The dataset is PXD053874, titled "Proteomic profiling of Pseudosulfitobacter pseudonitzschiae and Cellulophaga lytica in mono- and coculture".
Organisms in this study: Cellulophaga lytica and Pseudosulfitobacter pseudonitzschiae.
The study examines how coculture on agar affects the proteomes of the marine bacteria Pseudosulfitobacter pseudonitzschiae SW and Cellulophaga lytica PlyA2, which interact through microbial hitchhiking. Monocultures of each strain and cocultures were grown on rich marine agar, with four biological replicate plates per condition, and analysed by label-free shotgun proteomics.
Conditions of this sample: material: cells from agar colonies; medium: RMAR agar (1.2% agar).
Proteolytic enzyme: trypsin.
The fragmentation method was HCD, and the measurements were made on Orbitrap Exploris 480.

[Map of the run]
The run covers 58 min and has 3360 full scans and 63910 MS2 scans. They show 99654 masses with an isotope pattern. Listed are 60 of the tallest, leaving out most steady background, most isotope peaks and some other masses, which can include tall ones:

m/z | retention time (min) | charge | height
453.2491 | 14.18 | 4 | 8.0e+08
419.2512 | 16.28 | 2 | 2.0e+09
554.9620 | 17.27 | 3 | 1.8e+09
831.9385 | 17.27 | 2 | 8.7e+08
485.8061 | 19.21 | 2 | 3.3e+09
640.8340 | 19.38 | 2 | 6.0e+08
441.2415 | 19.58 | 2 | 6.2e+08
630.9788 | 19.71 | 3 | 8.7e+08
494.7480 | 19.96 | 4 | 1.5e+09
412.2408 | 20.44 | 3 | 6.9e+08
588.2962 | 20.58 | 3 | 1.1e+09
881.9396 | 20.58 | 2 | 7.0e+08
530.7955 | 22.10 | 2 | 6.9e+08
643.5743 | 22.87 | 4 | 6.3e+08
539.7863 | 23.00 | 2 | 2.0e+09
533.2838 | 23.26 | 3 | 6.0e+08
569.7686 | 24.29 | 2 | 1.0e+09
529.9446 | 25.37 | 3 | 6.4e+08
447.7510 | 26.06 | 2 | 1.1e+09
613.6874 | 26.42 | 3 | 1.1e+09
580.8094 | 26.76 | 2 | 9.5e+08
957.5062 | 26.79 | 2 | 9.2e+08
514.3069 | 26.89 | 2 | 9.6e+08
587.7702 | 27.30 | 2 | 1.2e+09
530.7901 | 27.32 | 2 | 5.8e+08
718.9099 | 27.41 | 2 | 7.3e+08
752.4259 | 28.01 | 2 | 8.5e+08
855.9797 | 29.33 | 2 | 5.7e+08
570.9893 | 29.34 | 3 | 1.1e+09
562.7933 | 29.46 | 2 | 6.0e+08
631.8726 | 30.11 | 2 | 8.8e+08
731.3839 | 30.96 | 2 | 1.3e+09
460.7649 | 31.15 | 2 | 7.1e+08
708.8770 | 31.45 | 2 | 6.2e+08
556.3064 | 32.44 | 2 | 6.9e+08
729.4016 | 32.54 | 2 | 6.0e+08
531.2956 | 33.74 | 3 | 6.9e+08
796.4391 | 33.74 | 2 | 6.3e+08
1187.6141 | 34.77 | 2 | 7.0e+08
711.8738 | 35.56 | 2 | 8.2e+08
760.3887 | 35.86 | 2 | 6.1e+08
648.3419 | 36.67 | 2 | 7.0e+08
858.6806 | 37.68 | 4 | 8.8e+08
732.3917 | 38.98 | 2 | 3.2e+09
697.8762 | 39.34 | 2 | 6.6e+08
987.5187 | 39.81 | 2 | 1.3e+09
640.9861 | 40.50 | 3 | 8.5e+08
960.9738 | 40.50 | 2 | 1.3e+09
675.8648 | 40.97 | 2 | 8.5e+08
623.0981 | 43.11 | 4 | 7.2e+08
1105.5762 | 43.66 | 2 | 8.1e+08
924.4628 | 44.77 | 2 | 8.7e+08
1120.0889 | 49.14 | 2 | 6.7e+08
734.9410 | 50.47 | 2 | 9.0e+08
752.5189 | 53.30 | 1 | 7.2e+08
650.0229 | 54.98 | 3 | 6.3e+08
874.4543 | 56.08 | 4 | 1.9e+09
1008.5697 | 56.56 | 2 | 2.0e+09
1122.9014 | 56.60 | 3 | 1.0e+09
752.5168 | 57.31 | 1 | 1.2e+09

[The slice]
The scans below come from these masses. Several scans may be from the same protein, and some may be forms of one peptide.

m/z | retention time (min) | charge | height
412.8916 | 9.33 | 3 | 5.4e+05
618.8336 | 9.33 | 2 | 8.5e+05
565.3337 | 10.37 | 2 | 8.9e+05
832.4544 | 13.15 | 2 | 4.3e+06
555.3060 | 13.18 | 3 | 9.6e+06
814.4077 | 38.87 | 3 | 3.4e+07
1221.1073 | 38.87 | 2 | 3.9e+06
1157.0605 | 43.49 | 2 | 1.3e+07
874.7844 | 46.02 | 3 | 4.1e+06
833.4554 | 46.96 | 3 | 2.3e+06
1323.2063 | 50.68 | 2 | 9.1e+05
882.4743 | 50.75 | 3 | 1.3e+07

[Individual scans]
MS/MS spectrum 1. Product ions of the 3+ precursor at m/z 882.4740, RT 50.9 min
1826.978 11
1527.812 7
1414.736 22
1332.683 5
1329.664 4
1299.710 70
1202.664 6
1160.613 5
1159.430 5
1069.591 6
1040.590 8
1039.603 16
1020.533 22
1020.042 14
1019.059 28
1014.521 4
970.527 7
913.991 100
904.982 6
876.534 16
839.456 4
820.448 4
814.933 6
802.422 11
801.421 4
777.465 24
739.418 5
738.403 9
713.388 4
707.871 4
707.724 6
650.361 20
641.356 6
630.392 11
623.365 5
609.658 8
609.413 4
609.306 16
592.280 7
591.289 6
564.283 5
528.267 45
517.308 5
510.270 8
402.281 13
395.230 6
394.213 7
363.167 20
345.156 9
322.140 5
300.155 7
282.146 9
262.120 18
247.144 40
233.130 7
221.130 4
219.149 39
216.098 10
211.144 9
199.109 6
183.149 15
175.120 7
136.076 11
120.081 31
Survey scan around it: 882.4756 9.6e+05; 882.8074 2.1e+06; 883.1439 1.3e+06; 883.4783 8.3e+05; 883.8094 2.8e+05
Assignment: FVFNTPIPTTLDPYYVFIDKVR, probability 0.99
Identified fragments: Imm-F (120.081) | Imm-Y (136.076) | y(1) (175.120) | int. PI-28 (183.149) | int. TP (199.109) | int. PI (211.144) | int. NT (216.098) | a(2) (219.149) | b(2) (247.144) | int. FN (262.120) | int. PTT-18 (282.146) | int. PTT (300.155) | int. FNT-18 (345.156) | int. FNT (363.167) | b(3) (394.213) | y(3) (402.281) | y(4) (517.308) | int. PTTLD (528.267) | b(5)-18 (591.289) | b(5)-17 (592.280) | b(5) (609.306) | y(5) (630.392) | y(10)-18^2+ (641.356) | y(10)^2+ (650.361) | y(11)^2+ (707.871) | y(6) (777.465) | b(7)-18 (801.421) | b(7)-17 (802.422) | y(13)^2+ (814.933) | y(7) (876.534) | y(15)-18^2+ (904.982) | y(15)^2+ (913.991) | y(16)^2+ (970.527) | y(17)^2+ (1019.059) | y(8) (1039.603) | y(18)^2+ (1069.591) | y(9) (1202.664) | y(10) (1299.710) | b(12)-17 (1329.664) | y(11) (1414.736) | y(12) (1527.812) | y(15) (1826.978)

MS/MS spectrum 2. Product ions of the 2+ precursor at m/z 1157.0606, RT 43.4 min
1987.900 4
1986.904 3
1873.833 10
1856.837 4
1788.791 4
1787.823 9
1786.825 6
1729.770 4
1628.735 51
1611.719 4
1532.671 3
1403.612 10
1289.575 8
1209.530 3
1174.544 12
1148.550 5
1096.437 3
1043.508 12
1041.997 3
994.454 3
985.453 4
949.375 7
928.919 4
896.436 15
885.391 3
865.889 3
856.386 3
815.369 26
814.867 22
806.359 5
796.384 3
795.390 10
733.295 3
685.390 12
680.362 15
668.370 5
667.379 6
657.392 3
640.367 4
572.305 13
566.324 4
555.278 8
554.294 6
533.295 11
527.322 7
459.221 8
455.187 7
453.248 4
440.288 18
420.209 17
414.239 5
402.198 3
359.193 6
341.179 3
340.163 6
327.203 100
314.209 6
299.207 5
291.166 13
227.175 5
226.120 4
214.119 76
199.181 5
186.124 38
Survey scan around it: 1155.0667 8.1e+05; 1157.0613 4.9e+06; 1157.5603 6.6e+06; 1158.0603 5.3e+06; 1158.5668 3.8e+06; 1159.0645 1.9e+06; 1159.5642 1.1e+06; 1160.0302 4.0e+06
Assignment: NVIISGTPQNDMFTDFIEGSK, probability 0.99
Identified fragments: a(2) (186.124) | int. II-28 (199.181) | b(2) (214.119) | int. PQ (226.120) | int. II (227.175) | y(3) (291.166) | a(3) (299.207) | int. IIS (314.209) | b(3) (327.203) | int. PQN (340.163) | int. ISGT (359.193) | y(4)-18 (402.198) | y(4) (420.209) | b(4) (440.288) | int. PQND (455.187) | b(5) (527.322) | y(5) (533.295) | b(6)-18 (566.324) | a(7) (657.392) | b(7)-18 (667.379) | y(6) (680.362) | b(7) (685.390) | int. PQNDMF (733.295) | y(7) (795.390) | y(14)-17^2+ (806.359) | y(14)^2+ (814.867) | y(14)^2+ iso1 (815.369) | y(15)-18^2+ (856.386) | y(16)-17^2+ (885.391) | y(8) (896.436) | y(18)-17^2+ (985.453) | y(19)-17^2+ (1041.997) | y(9) (1043.508) | precursor-17^2+ (1148.550) | y(10) (1174.544) | y(11) (1289.575) | y(12) (1403.612) | y(14) (1628.735) | y(15) (1729.770) | y(17) (1873.833) | y(18) (1986.904) | y(18) iso1 (1987.900)

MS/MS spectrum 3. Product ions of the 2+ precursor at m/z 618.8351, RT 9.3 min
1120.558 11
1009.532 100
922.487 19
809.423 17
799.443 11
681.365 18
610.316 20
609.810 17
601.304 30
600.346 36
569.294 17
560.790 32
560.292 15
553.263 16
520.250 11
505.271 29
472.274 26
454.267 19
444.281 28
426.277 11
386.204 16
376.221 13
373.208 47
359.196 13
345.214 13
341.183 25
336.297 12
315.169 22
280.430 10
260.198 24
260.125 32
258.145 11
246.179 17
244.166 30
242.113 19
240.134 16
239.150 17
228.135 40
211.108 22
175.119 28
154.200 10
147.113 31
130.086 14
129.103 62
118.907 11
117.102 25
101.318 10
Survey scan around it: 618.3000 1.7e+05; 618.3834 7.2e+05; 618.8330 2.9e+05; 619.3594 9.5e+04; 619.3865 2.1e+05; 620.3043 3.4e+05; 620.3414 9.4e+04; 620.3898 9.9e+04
Assignment: VQSIQKDYQK, probability 0.99
Identified fragments: y(1)-18 (129.103) | y(1)-17 (130.086) | y(1) (147.113) | b(2)-17 (211.108) | b(2) (228.135) | y(2)-17 (258.145) | b(3) (315.169) | y(5)^2+ (341.183) | y(8)^2+ (505.271) | y(4) (553.263) | y(9)-18^2+ (560.292) | y(9)-17^2+ (560.790) | y(9)^2+ (569.294) | precursor-17^2+ (610.316) | y(5) (681.365) | b(7) (799.443) | y(6) (809.423) | y(7) (922.487) | y(8) (1009.532) | y(9)-17 (1120.558)

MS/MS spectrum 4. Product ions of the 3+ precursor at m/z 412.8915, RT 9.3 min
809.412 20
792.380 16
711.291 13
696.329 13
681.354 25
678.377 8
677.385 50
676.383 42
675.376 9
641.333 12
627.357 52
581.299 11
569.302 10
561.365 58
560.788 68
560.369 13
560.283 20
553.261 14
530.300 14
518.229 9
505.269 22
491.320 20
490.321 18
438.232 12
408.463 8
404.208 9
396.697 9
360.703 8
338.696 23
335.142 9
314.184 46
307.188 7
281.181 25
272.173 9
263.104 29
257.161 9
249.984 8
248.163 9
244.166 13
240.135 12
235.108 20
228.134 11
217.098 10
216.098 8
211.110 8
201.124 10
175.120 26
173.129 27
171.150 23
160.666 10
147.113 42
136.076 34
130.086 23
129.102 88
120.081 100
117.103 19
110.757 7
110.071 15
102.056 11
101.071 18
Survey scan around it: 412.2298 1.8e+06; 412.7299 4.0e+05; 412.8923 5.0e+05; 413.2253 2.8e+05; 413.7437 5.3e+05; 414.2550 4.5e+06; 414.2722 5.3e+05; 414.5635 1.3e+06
The same neutral mass as scan 3, in a different charge state and at about the same time. The peaks in common include scan 3's b(2), y(1), y(4), y(5), y(6), y(8)^2+ and y(9)^2+.
Assignment: VQSIQKDYQK, probability 0.99
Identified fragments: Imm-Q (101.071) | y(1)-18 (129.102) | y(1)-17 (130.086) | Imm-Y (136.076) | y(1) (147.113) | b(2)-17 (211.110) | b(2) (228.134) | y(2)-18 (257.161) | y(6)-17^2+ (396.697) | y(3) (438.232) | y(8)^2+ (505.269) | y(4) (553.261) | y(9)-18^2+ (560.283) | y(9)-17^2+ (560.788) | y(9)^2+ (569.302) | y(5) (681.354) | y(6)-17 (792.380) | y(6) (809.412)

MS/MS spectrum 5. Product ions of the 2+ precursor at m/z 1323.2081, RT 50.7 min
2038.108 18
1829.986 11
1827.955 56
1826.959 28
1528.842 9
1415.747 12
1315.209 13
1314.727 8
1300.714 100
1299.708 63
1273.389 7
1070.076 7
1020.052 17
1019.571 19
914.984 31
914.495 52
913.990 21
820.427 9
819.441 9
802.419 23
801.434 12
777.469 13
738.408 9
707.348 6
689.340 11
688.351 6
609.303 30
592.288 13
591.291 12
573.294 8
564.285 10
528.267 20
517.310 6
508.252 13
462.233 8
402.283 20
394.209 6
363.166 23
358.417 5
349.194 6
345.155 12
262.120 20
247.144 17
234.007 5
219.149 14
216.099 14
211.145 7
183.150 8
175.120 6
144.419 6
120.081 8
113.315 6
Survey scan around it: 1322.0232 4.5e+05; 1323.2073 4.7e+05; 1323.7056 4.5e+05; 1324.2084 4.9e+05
The same neutral mass as scan 1, in a different charge state and at about the same time. Shared peaks include that scan's b(5), y(1), y(3), y(4), y(6), y(10), y(15) and y(15)^2+.
Assignment: FVFNTPIPTTLDPYYVFIDKVR, probability 0.90
Identified fragments: Imm-F (120.081) | y(1) (175.120) | a(2) (219.149) | b(2) (247.144) | int. FNT-18 (345.155) | int. FNT (363.166) | b(3) (394.209) | y(3) (402.283) | int. VFNT (462.233) | b(4) (508.252) | y(4) (517.310) | int. PTTLD (528.267) | b(5)-18 (591.291) | b(5) (609.303) | b(6)-18 (688.351) | y(6) (777.469) | b(7)-18 (801.434) | b(7)-17 (802.419) | b(7) (819.441) | y(15)^2+ (913.990) | y(10) (1299.708) | y(10) iso1 (1300.714) | y(15) (1826.959) | y(15) iso1 (1827.955)

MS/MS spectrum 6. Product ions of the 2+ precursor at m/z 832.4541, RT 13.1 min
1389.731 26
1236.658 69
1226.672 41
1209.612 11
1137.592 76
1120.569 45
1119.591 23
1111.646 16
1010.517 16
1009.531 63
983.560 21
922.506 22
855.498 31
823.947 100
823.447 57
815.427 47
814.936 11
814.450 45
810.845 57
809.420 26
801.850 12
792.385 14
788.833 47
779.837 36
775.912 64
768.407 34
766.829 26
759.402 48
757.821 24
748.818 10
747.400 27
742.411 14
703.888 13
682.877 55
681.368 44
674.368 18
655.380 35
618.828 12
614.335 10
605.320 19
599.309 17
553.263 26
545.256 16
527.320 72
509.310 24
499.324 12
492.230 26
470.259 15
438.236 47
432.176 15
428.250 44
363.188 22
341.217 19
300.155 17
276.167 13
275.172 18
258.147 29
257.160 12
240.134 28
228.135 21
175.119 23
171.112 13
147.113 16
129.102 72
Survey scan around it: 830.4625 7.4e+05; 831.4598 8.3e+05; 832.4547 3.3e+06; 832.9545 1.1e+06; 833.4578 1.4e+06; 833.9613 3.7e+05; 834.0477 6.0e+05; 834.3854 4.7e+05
Relative to scan 3, this peptide measures about 427.24 Da heavier. The peaks in common include scan 3's y(1), y(4), y(5), y(6), y(7) and y(8). Shifted by that mass: that scan's b(2) to 655.380 (b(6) here), b(3) to 742.411 (b(7) here), b(7) to 1226.672 (b(11) here).
Assignment: IGEKVQSIQKDYQK, probability 0.99
Identified fragments: y(1)-18 (129.102) | y(1) (147.113) | b(2) (171.112) | int. VQ (228.135) | y(2)-18 (257.160) | y(2)-17 (258.147) | y(2) (275.172) | b(3) (300.155) | b(4) (428.250) | y(3) (438.236) | a(5) (499.324) | b(5)-18 (509.310) | b(5) (527.320) | y(4) (553.263) | b(11)-17^2+ (605.320) | y(10)^2+ (618.828) | b(6) (655.380) | y(11)-17^2+ (674.368) | y(5) (681.368) | y(11)^2+ (682.877) | b(7) (742.411) | y(12)^2+ (747.400) | b(13)^2+ (759.402) | y(13)^2+ (775.912) | y(6)-17 (792.385) | y(6) (809.420) | precursor-18^2+ (823.447) | precursor-17^2+ (823.947) | b(8) (855.498) | y(7) (922.506) | b(9) (983.560) | y(8) (1009.531) | b(10) (1111.646) | y(9)-18 (1119.591) | y(9)-17 (1120.569) | y(9) (1137.592) | b(11) (1226.672) | y(10) (1236.658) | b(12) (1389.731)

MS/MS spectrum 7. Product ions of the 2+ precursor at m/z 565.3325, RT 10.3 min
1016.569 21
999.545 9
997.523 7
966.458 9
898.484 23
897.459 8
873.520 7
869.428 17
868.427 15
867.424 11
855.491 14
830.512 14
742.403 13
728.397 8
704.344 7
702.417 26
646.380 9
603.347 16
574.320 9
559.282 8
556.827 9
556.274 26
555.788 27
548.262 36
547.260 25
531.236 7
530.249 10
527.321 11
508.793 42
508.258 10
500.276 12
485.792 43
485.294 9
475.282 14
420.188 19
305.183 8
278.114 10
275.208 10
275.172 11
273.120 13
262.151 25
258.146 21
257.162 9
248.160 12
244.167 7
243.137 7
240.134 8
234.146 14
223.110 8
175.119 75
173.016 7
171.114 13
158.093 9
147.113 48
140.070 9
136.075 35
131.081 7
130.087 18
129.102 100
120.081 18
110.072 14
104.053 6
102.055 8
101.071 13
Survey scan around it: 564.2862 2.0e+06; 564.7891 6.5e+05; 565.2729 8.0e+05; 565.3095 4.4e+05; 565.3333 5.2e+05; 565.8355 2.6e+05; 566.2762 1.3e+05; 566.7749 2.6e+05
Compared with scan 6, the neutral mass is about 534.24 Da lighter. Recurring here: that scan's b(2), b(5), b(7), b(8), y(1) and y(2). Shifted by that mass, divided by the ion's charge: scan 6's y(8) to 475.282 (y(4) here), y(9) to 603.347 (y(5) here), y(10) to 702.417 (y(6) here), y(13)^2+ to 508.793 (y(9)^2+ here).
Assignment: IGEKVQSIQK, probability 0.99
Identified fragments: Imm-Q (101.071) | Imm-E (102.055) | y(1)-18 (129.102) | y(1)-17 (130.087) | y(1) (147.113) | b(2) (171.114) | y(2)-18 (257.162) | y(2)-17 (258.146) | y(2) (275.172) | y(4) (475.282) | y(9)-17^2+ (500.276) | y(9)^2+ (508.793) | b(5) (527.321) | precursor-17^2+ (556.827) | y(5) (603.347) | y(6) (702.417) | b(7) (742.403) | y(7) (830.512) | b(8) (855.491) | y(9)-17 (999.545) | y(9) (1016.569)

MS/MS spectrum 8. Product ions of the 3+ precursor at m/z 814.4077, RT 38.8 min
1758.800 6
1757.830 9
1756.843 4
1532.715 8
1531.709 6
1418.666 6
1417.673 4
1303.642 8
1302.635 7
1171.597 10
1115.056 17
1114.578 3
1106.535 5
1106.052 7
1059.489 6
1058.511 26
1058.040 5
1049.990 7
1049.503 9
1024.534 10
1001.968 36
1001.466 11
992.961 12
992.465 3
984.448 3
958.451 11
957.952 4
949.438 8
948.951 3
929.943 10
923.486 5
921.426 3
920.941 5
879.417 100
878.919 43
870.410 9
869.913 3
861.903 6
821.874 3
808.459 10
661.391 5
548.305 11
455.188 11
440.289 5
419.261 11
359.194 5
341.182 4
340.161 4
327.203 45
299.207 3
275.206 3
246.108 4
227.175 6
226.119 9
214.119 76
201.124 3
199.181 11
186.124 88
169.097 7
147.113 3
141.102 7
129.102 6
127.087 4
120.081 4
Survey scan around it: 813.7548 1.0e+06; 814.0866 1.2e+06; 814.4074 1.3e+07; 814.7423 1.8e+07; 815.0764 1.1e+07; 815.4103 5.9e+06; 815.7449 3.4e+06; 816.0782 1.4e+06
Against scan 2, this peptide measures about 128.09 Da heavier. The peaks in common include scan 2's b(2), b(3) and b(4). Moved by the same mass: scan 2's y(3) to 419.261 (y(4) here), y(4) to 548.305 (y(5) here), y(5) to 661.391 (y(6) here), y(6) to 808.459 (y(7) here), y(7) to 923.486 (y(8) here).
Assignment: NVIISGTPQNDMFTDFIEGSKK, probability 0.99
Identified fragments: Imm-F (120.081) | y(1)-18 (129.102) | y(1) (147.113) | a(2) (186.124) | int. II-28 (199.181) | int. IS (201.124) | b(2) (214.119) | int. PQ (226.119) | int. II (227.175) | int. SGT (246.108) | y(2) (275.206) | a(3) (299.207) | b(3) (327.203) | int. PQN (340.161) | int. ISGT (359.194) | y(4) (419.261) | b(4) (440.289) | int. PQND (455.188) | y(5) (548.305) | y(6) (661.391) | y(7) (808.459) | y(14)-17^2+ (821.874) | y(15)-18^2+ (869.913) | y(15)-17^2+ (870.410) | y(15)^2+ (878.919) | y(8) (923.486) | y(17)-18^2+ (948.951) | y(17)-17^2+ (949.438) | y(17)^2+ (957.952) | y(18)-18^2+ (992.465) | y(18)-17^2+ (992.961) | y(18)^2+ (1001.466) | b(10) (1024.534) | y(19)-17^2+ (1049.503) | y(20)-17^2+ (1106.052) | y(10) (1171.597) | y(11) (1302.635) | y(11) iso1 (1303.642) | b(13) (1417.673) | b(13) iso1 (1418.666) | y(13) (1531.709) | y(13) iso1 (1532.715) | y(15) (1756.843)

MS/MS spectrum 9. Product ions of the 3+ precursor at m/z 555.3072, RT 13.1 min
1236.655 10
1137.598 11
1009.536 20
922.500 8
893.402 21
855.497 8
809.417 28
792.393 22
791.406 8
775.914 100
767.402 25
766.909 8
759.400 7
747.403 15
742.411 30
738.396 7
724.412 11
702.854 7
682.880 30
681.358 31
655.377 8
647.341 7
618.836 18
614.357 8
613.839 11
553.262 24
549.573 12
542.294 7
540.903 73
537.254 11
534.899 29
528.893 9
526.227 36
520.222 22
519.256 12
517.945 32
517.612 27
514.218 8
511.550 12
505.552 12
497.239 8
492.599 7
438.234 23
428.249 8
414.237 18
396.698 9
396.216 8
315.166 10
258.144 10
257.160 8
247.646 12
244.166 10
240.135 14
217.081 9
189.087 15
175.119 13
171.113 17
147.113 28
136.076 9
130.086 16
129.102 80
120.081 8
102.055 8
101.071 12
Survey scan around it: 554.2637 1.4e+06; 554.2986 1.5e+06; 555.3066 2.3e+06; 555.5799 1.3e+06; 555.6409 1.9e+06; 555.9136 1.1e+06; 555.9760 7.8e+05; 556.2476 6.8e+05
The same neutral mass as scan 6, in a different charge state and at about the same time. The peaks in common include that scan's y(7), y(8), y(9), y(10), y(10)^2+, y(11)^2+, y(12)^2+ and y(13)^2+.
Assignment: IGEKVQSIQKDYQK, probability 0.99
Identified fragments: Imm-Q (101.071) | Imm-E (102.055) | y(1)-18 (129.102) | y(1)-17 (130.086) | Imm-Y (136.076) | y(1) (147.113) | b(2) (171.113) | y(2)-18 (257.160) | y(2)-17 (258.144) | int. GEK (315.166) | y(6)-17^2+ (396.698) | int. GEKV (414.237) | b(4) (428.249) | y(3) (438.234) | y(13)^3+ (517.612) | y(13)^3+ iso1 (517.945) | y(4) (553.262) | b(11)^2+ (613.839) | y(10)^2+ (618.836) | b(6) (655.377) | y(5) (681.358) | y(11)^2+ (682.880) | y(12)-18^2+ (738.396) | b(7) (742.411) | y(12)^2+ (747.403) | b(13)^2+ (759.400) | y(13)-18^2+ (766.909) | y(13)-17^2+ (767.402) | y(13)^2+ (775.914) | y(6)-18 (791.406) | y(6)-17 (792.393) | y(6) (809.417) | b(8) (855.497) | y(7) (922.500) | y(8) (1009.536) | y(9) (1137.598) | y(10) (1236.655)

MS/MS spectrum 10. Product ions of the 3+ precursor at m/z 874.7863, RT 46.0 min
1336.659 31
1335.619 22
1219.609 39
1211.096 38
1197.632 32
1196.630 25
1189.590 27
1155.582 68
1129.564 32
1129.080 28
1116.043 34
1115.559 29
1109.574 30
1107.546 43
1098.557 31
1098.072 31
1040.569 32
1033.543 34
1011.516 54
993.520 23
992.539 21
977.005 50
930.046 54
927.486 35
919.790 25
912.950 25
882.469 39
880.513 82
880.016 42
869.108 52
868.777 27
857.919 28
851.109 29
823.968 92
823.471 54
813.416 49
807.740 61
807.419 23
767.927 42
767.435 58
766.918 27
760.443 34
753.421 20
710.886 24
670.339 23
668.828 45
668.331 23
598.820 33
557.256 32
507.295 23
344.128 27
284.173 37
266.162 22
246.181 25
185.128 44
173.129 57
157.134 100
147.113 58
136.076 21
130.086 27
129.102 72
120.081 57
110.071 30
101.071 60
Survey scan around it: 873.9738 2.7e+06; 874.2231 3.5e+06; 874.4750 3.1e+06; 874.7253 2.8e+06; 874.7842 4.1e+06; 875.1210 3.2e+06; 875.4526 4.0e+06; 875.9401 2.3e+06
Assignment: ALQDEIKEIQEEGKEFEVNFVK, probability 0.99
Identified fragments: Imm-Q (101.071) | Imm-F (120.081) | y(1)-18 (129.102) | y(1)-17 (130.086) | y(1) (147.113) | a(2) (157.134) | b(2) (185.128) | y(2) (246.181) | y(4) (507.295) | b(5) (557.256) | y(10)^2+ (598.820) | b(6) (670.339) | y(21)^3+ (851.109) | precursor-18^3+ (868.777) | precursor-17^3+ (869.108) | y(7) (882.469) | y(15)^2+ (912.950) | b(8) (927.486) | y(16)^2+ (977.005) | y(8)-18 (993.520) | y(8) (1011.516) | y(17)^2+ (1033.543) | b(9) (1040.569) | y(18)^2+ (1098.072) | b(19)^2+ (1115.559) | y(19)^2+ (1155.582) | y(10) (1196.630) | y(10) iso1 (1197.632) | y(20)-17^2+ (1211.096) | y(20)^2+ (1219.609)

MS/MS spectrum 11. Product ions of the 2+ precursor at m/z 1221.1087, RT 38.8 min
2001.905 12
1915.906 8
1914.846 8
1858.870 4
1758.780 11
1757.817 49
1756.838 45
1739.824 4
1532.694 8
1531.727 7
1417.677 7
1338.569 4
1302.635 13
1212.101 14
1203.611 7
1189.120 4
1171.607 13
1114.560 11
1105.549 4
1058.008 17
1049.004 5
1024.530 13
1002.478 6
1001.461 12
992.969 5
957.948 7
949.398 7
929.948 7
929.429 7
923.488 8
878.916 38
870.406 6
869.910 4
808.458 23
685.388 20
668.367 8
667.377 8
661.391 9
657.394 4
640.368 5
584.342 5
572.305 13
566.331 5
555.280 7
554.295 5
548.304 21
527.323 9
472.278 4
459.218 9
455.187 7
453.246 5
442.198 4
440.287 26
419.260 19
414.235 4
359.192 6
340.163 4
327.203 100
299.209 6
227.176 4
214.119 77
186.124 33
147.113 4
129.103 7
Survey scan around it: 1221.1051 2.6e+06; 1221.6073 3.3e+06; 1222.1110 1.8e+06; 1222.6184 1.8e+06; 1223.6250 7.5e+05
The same neutral mass as scan 8, in a different charge state and at about the same time. Shared peaks include that scan's y(8), y(10), y(11), y(13), y(15), y(15)^2+, y(17)^2+ and y(18)^2+.
Assignment: NVIISGTPQNDMFTDFIEGSKK, probability 0.99
Identified fragments: y(1)-18 (129.103) | y(1) (147.113) | a(2) (186.124) | b(2) (214.119) | int. II (227.176) | a(3) (299.209) | b(3) (327.203) | int. PQN (340.163) | int. ISGT (359.192) | y(4) (419.260) | b(4) (440.287) | int. PQND (455.187) | b(5) (527.323) | y(5) (548.304) | b(6)-18 (566.331) | b(6) (584.342) | a(7) (657.394) | y(6) (661.391) | b(7)-18 (667.377) | b(7)-17 (668.367) | b(7) (685.388) | y(7) (808.458) | y(15)-18^2+ (869.910) | y(15)-17^2+ (870.406) | y(15)^2+ (878.916) | y(8) (923.488) | y(16)^2+ (929.429) | y(17)^2+ (957.948) | y(18)-17^2+ (992.969) | y(18)^2+ (1001.461) | b(10) (1024.530) | y(19)-18^2+ (1049.004) | y(19)^2+ (1058.008) | y(20)-18^2+ (1105.549) | y(20)^2+ (1114.560) | y(10) (1171.607) | precursor-18^2+ (1212.101) | y(11) (1302.635) | b(13) (1417.677) | y(13) (1531.727) | y(15)-17 (1739.824) | y(15) (1756.838) | y(18) (2001.905)

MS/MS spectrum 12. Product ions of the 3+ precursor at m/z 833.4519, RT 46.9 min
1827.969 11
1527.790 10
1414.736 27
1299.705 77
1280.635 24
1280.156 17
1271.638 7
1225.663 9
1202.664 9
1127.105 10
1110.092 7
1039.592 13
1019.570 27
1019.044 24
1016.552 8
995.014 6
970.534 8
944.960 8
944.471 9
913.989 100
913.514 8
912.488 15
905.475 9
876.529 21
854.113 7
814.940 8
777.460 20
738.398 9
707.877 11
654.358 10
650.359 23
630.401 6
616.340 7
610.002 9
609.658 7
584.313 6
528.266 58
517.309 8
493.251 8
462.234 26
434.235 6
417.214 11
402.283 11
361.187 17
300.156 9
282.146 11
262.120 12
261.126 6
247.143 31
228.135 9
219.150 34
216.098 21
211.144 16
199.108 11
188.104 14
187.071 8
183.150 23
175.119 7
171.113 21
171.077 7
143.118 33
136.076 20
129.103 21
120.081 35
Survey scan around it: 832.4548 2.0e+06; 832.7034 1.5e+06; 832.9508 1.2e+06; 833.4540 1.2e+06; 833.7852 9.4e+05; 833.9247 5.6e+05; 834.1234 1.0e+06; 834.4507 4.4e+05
Relative to scan 1, this peptide measures about 147.07 Da lighter. The peaks in common include scan 1's y(9), y(10), y(10)^2+, y(11), y(11)^2+, y(13)^2+, y(15)^2+ and y(16)^2+. Shifted by that mass: that scan's b(3) to 247.143 (b(2) here), b(5) to 462.234 (b(4) here).
Assignment: VFNTPIPTTLDPYYVFIDKVR, probability 0.99
Identified fragments: Imm-F (120.081) | Imm-Y (136.076) | int. TP-28 (171.113) | y(1) (175.119) | int. PI-28 (183.150) | int. NT-28 (188.104) | int. TP (199.108) | int. PI (211.144) | int. NT (216.098) | a(2) (219.150) | b(2) (247.143) | int. PY (261.126) | int. FN (262.120) | int. PTT-18 (282.146) | int. PTT (300.156) | b(3) (361.187) | y(3) (402.283) | b(4) (462.234) | y(4) (517.309) | int. PTTLD (528.266) | y(5) (630.401) | y(10)^2+ (650.359) | b(6)-18 (654.358) | y(11)^2+ (707.877) | y(6) (777.460) | y(13)^2+ (814.940) | y(7) (876.529) | y(15)-17^2+ (905.475) | y(15)^2+ (913.989) | y(16)^2+ (970.534) | y(8) (1039.592) | y(9) (1202.664) | y(10) (1299.705) | y(11) (1414.736)

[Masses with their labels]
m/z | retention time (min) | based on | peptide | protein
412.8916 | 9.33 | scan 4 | VQSIQKDYQK | Alkyl hydroperoxide reductase/ Thiol specific antioxidant/ Mal allergen (F0RBI6)
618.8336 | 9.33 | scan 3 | VQSIQKDYQK | Alkyl hydroperoxide reductase/ Thiol specific antioxidant/ Mal allergen (F0RBI6)
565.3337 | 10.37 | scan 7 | IGEKVQSIQK | Alkyl hydroperoxide reductase/ Thiol specific antioxidant/ Mal allergen (F0RBI6)
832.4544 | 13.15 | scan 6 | IGEKVQSIQKDYQK | Alkyl hydroperoxide reductase/ Thiol specific antioxidant/ Mal allergen (F0RBI6)
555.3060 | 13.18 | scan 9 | IGEKVQSIQKDYQK | Alkyl hydroperoxide reductase/ Thiol specific antioxidant/ Mal allergen (F0RBI6)
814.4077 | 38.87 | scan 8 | NVIISGTPQNDMFTDFIEGSKK | Alkyl hydroperoxide reductase/ Thiol specific antioxidant/ Mal allergen (F0RBI6)
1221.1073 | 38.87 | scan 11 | NVIISGTPQNDMFTDFIEGSKK | Alkyl hydroperoxide reductase/ Thiol specific antioxidant/ Mal allergen (F0RBI6)
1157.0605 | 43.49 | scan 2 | NVIISGTPQNDMFTDFIEGSK | Alkyl hydroperoxide reductase/ Thiol specific antioxidant/ Mal allergen (F0RBI6)
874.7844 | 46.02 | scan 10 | ALQDEIKEIQEEGKEFEVNFVK | Alkyl hydroperoxide reductase/ Thiol specific antioxidant/ Mal allergen (F0RBI6)
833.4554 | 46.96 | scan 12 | VFNTPIPTTLDPYYVFIDKVR | Alkyl hydroperoxide reductase/ Thiol specific antioxidant/ Mal allergen (F0RBI6)
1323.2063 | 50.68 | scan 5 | FVFNTPIPTTLDPYYVFIDKVR | Alkyl hydroperoxide reductase/ Thiol specific antioxidant/ Mal allergen (F0RBI6)
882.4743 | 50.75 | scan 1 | FVFNTPIPTTLDPYYVFIDKVR | Alkyl hydroperoxide reductase/ Thiol specific antioxidant/ Mal allergen (F0RBI6)

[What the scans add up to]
- Scans 1, 2, 3, 4, 5, 6, 7, 8, 9, 10, 11 and 12: 8 peptides of Alkyl hydroperoxide reductase/ Thiol specific antioxidant/ Mal allergen (Celly_2819, F0RBI6). These scans cover residues 64-85, 108-143 and 155-176 of its 369 residues.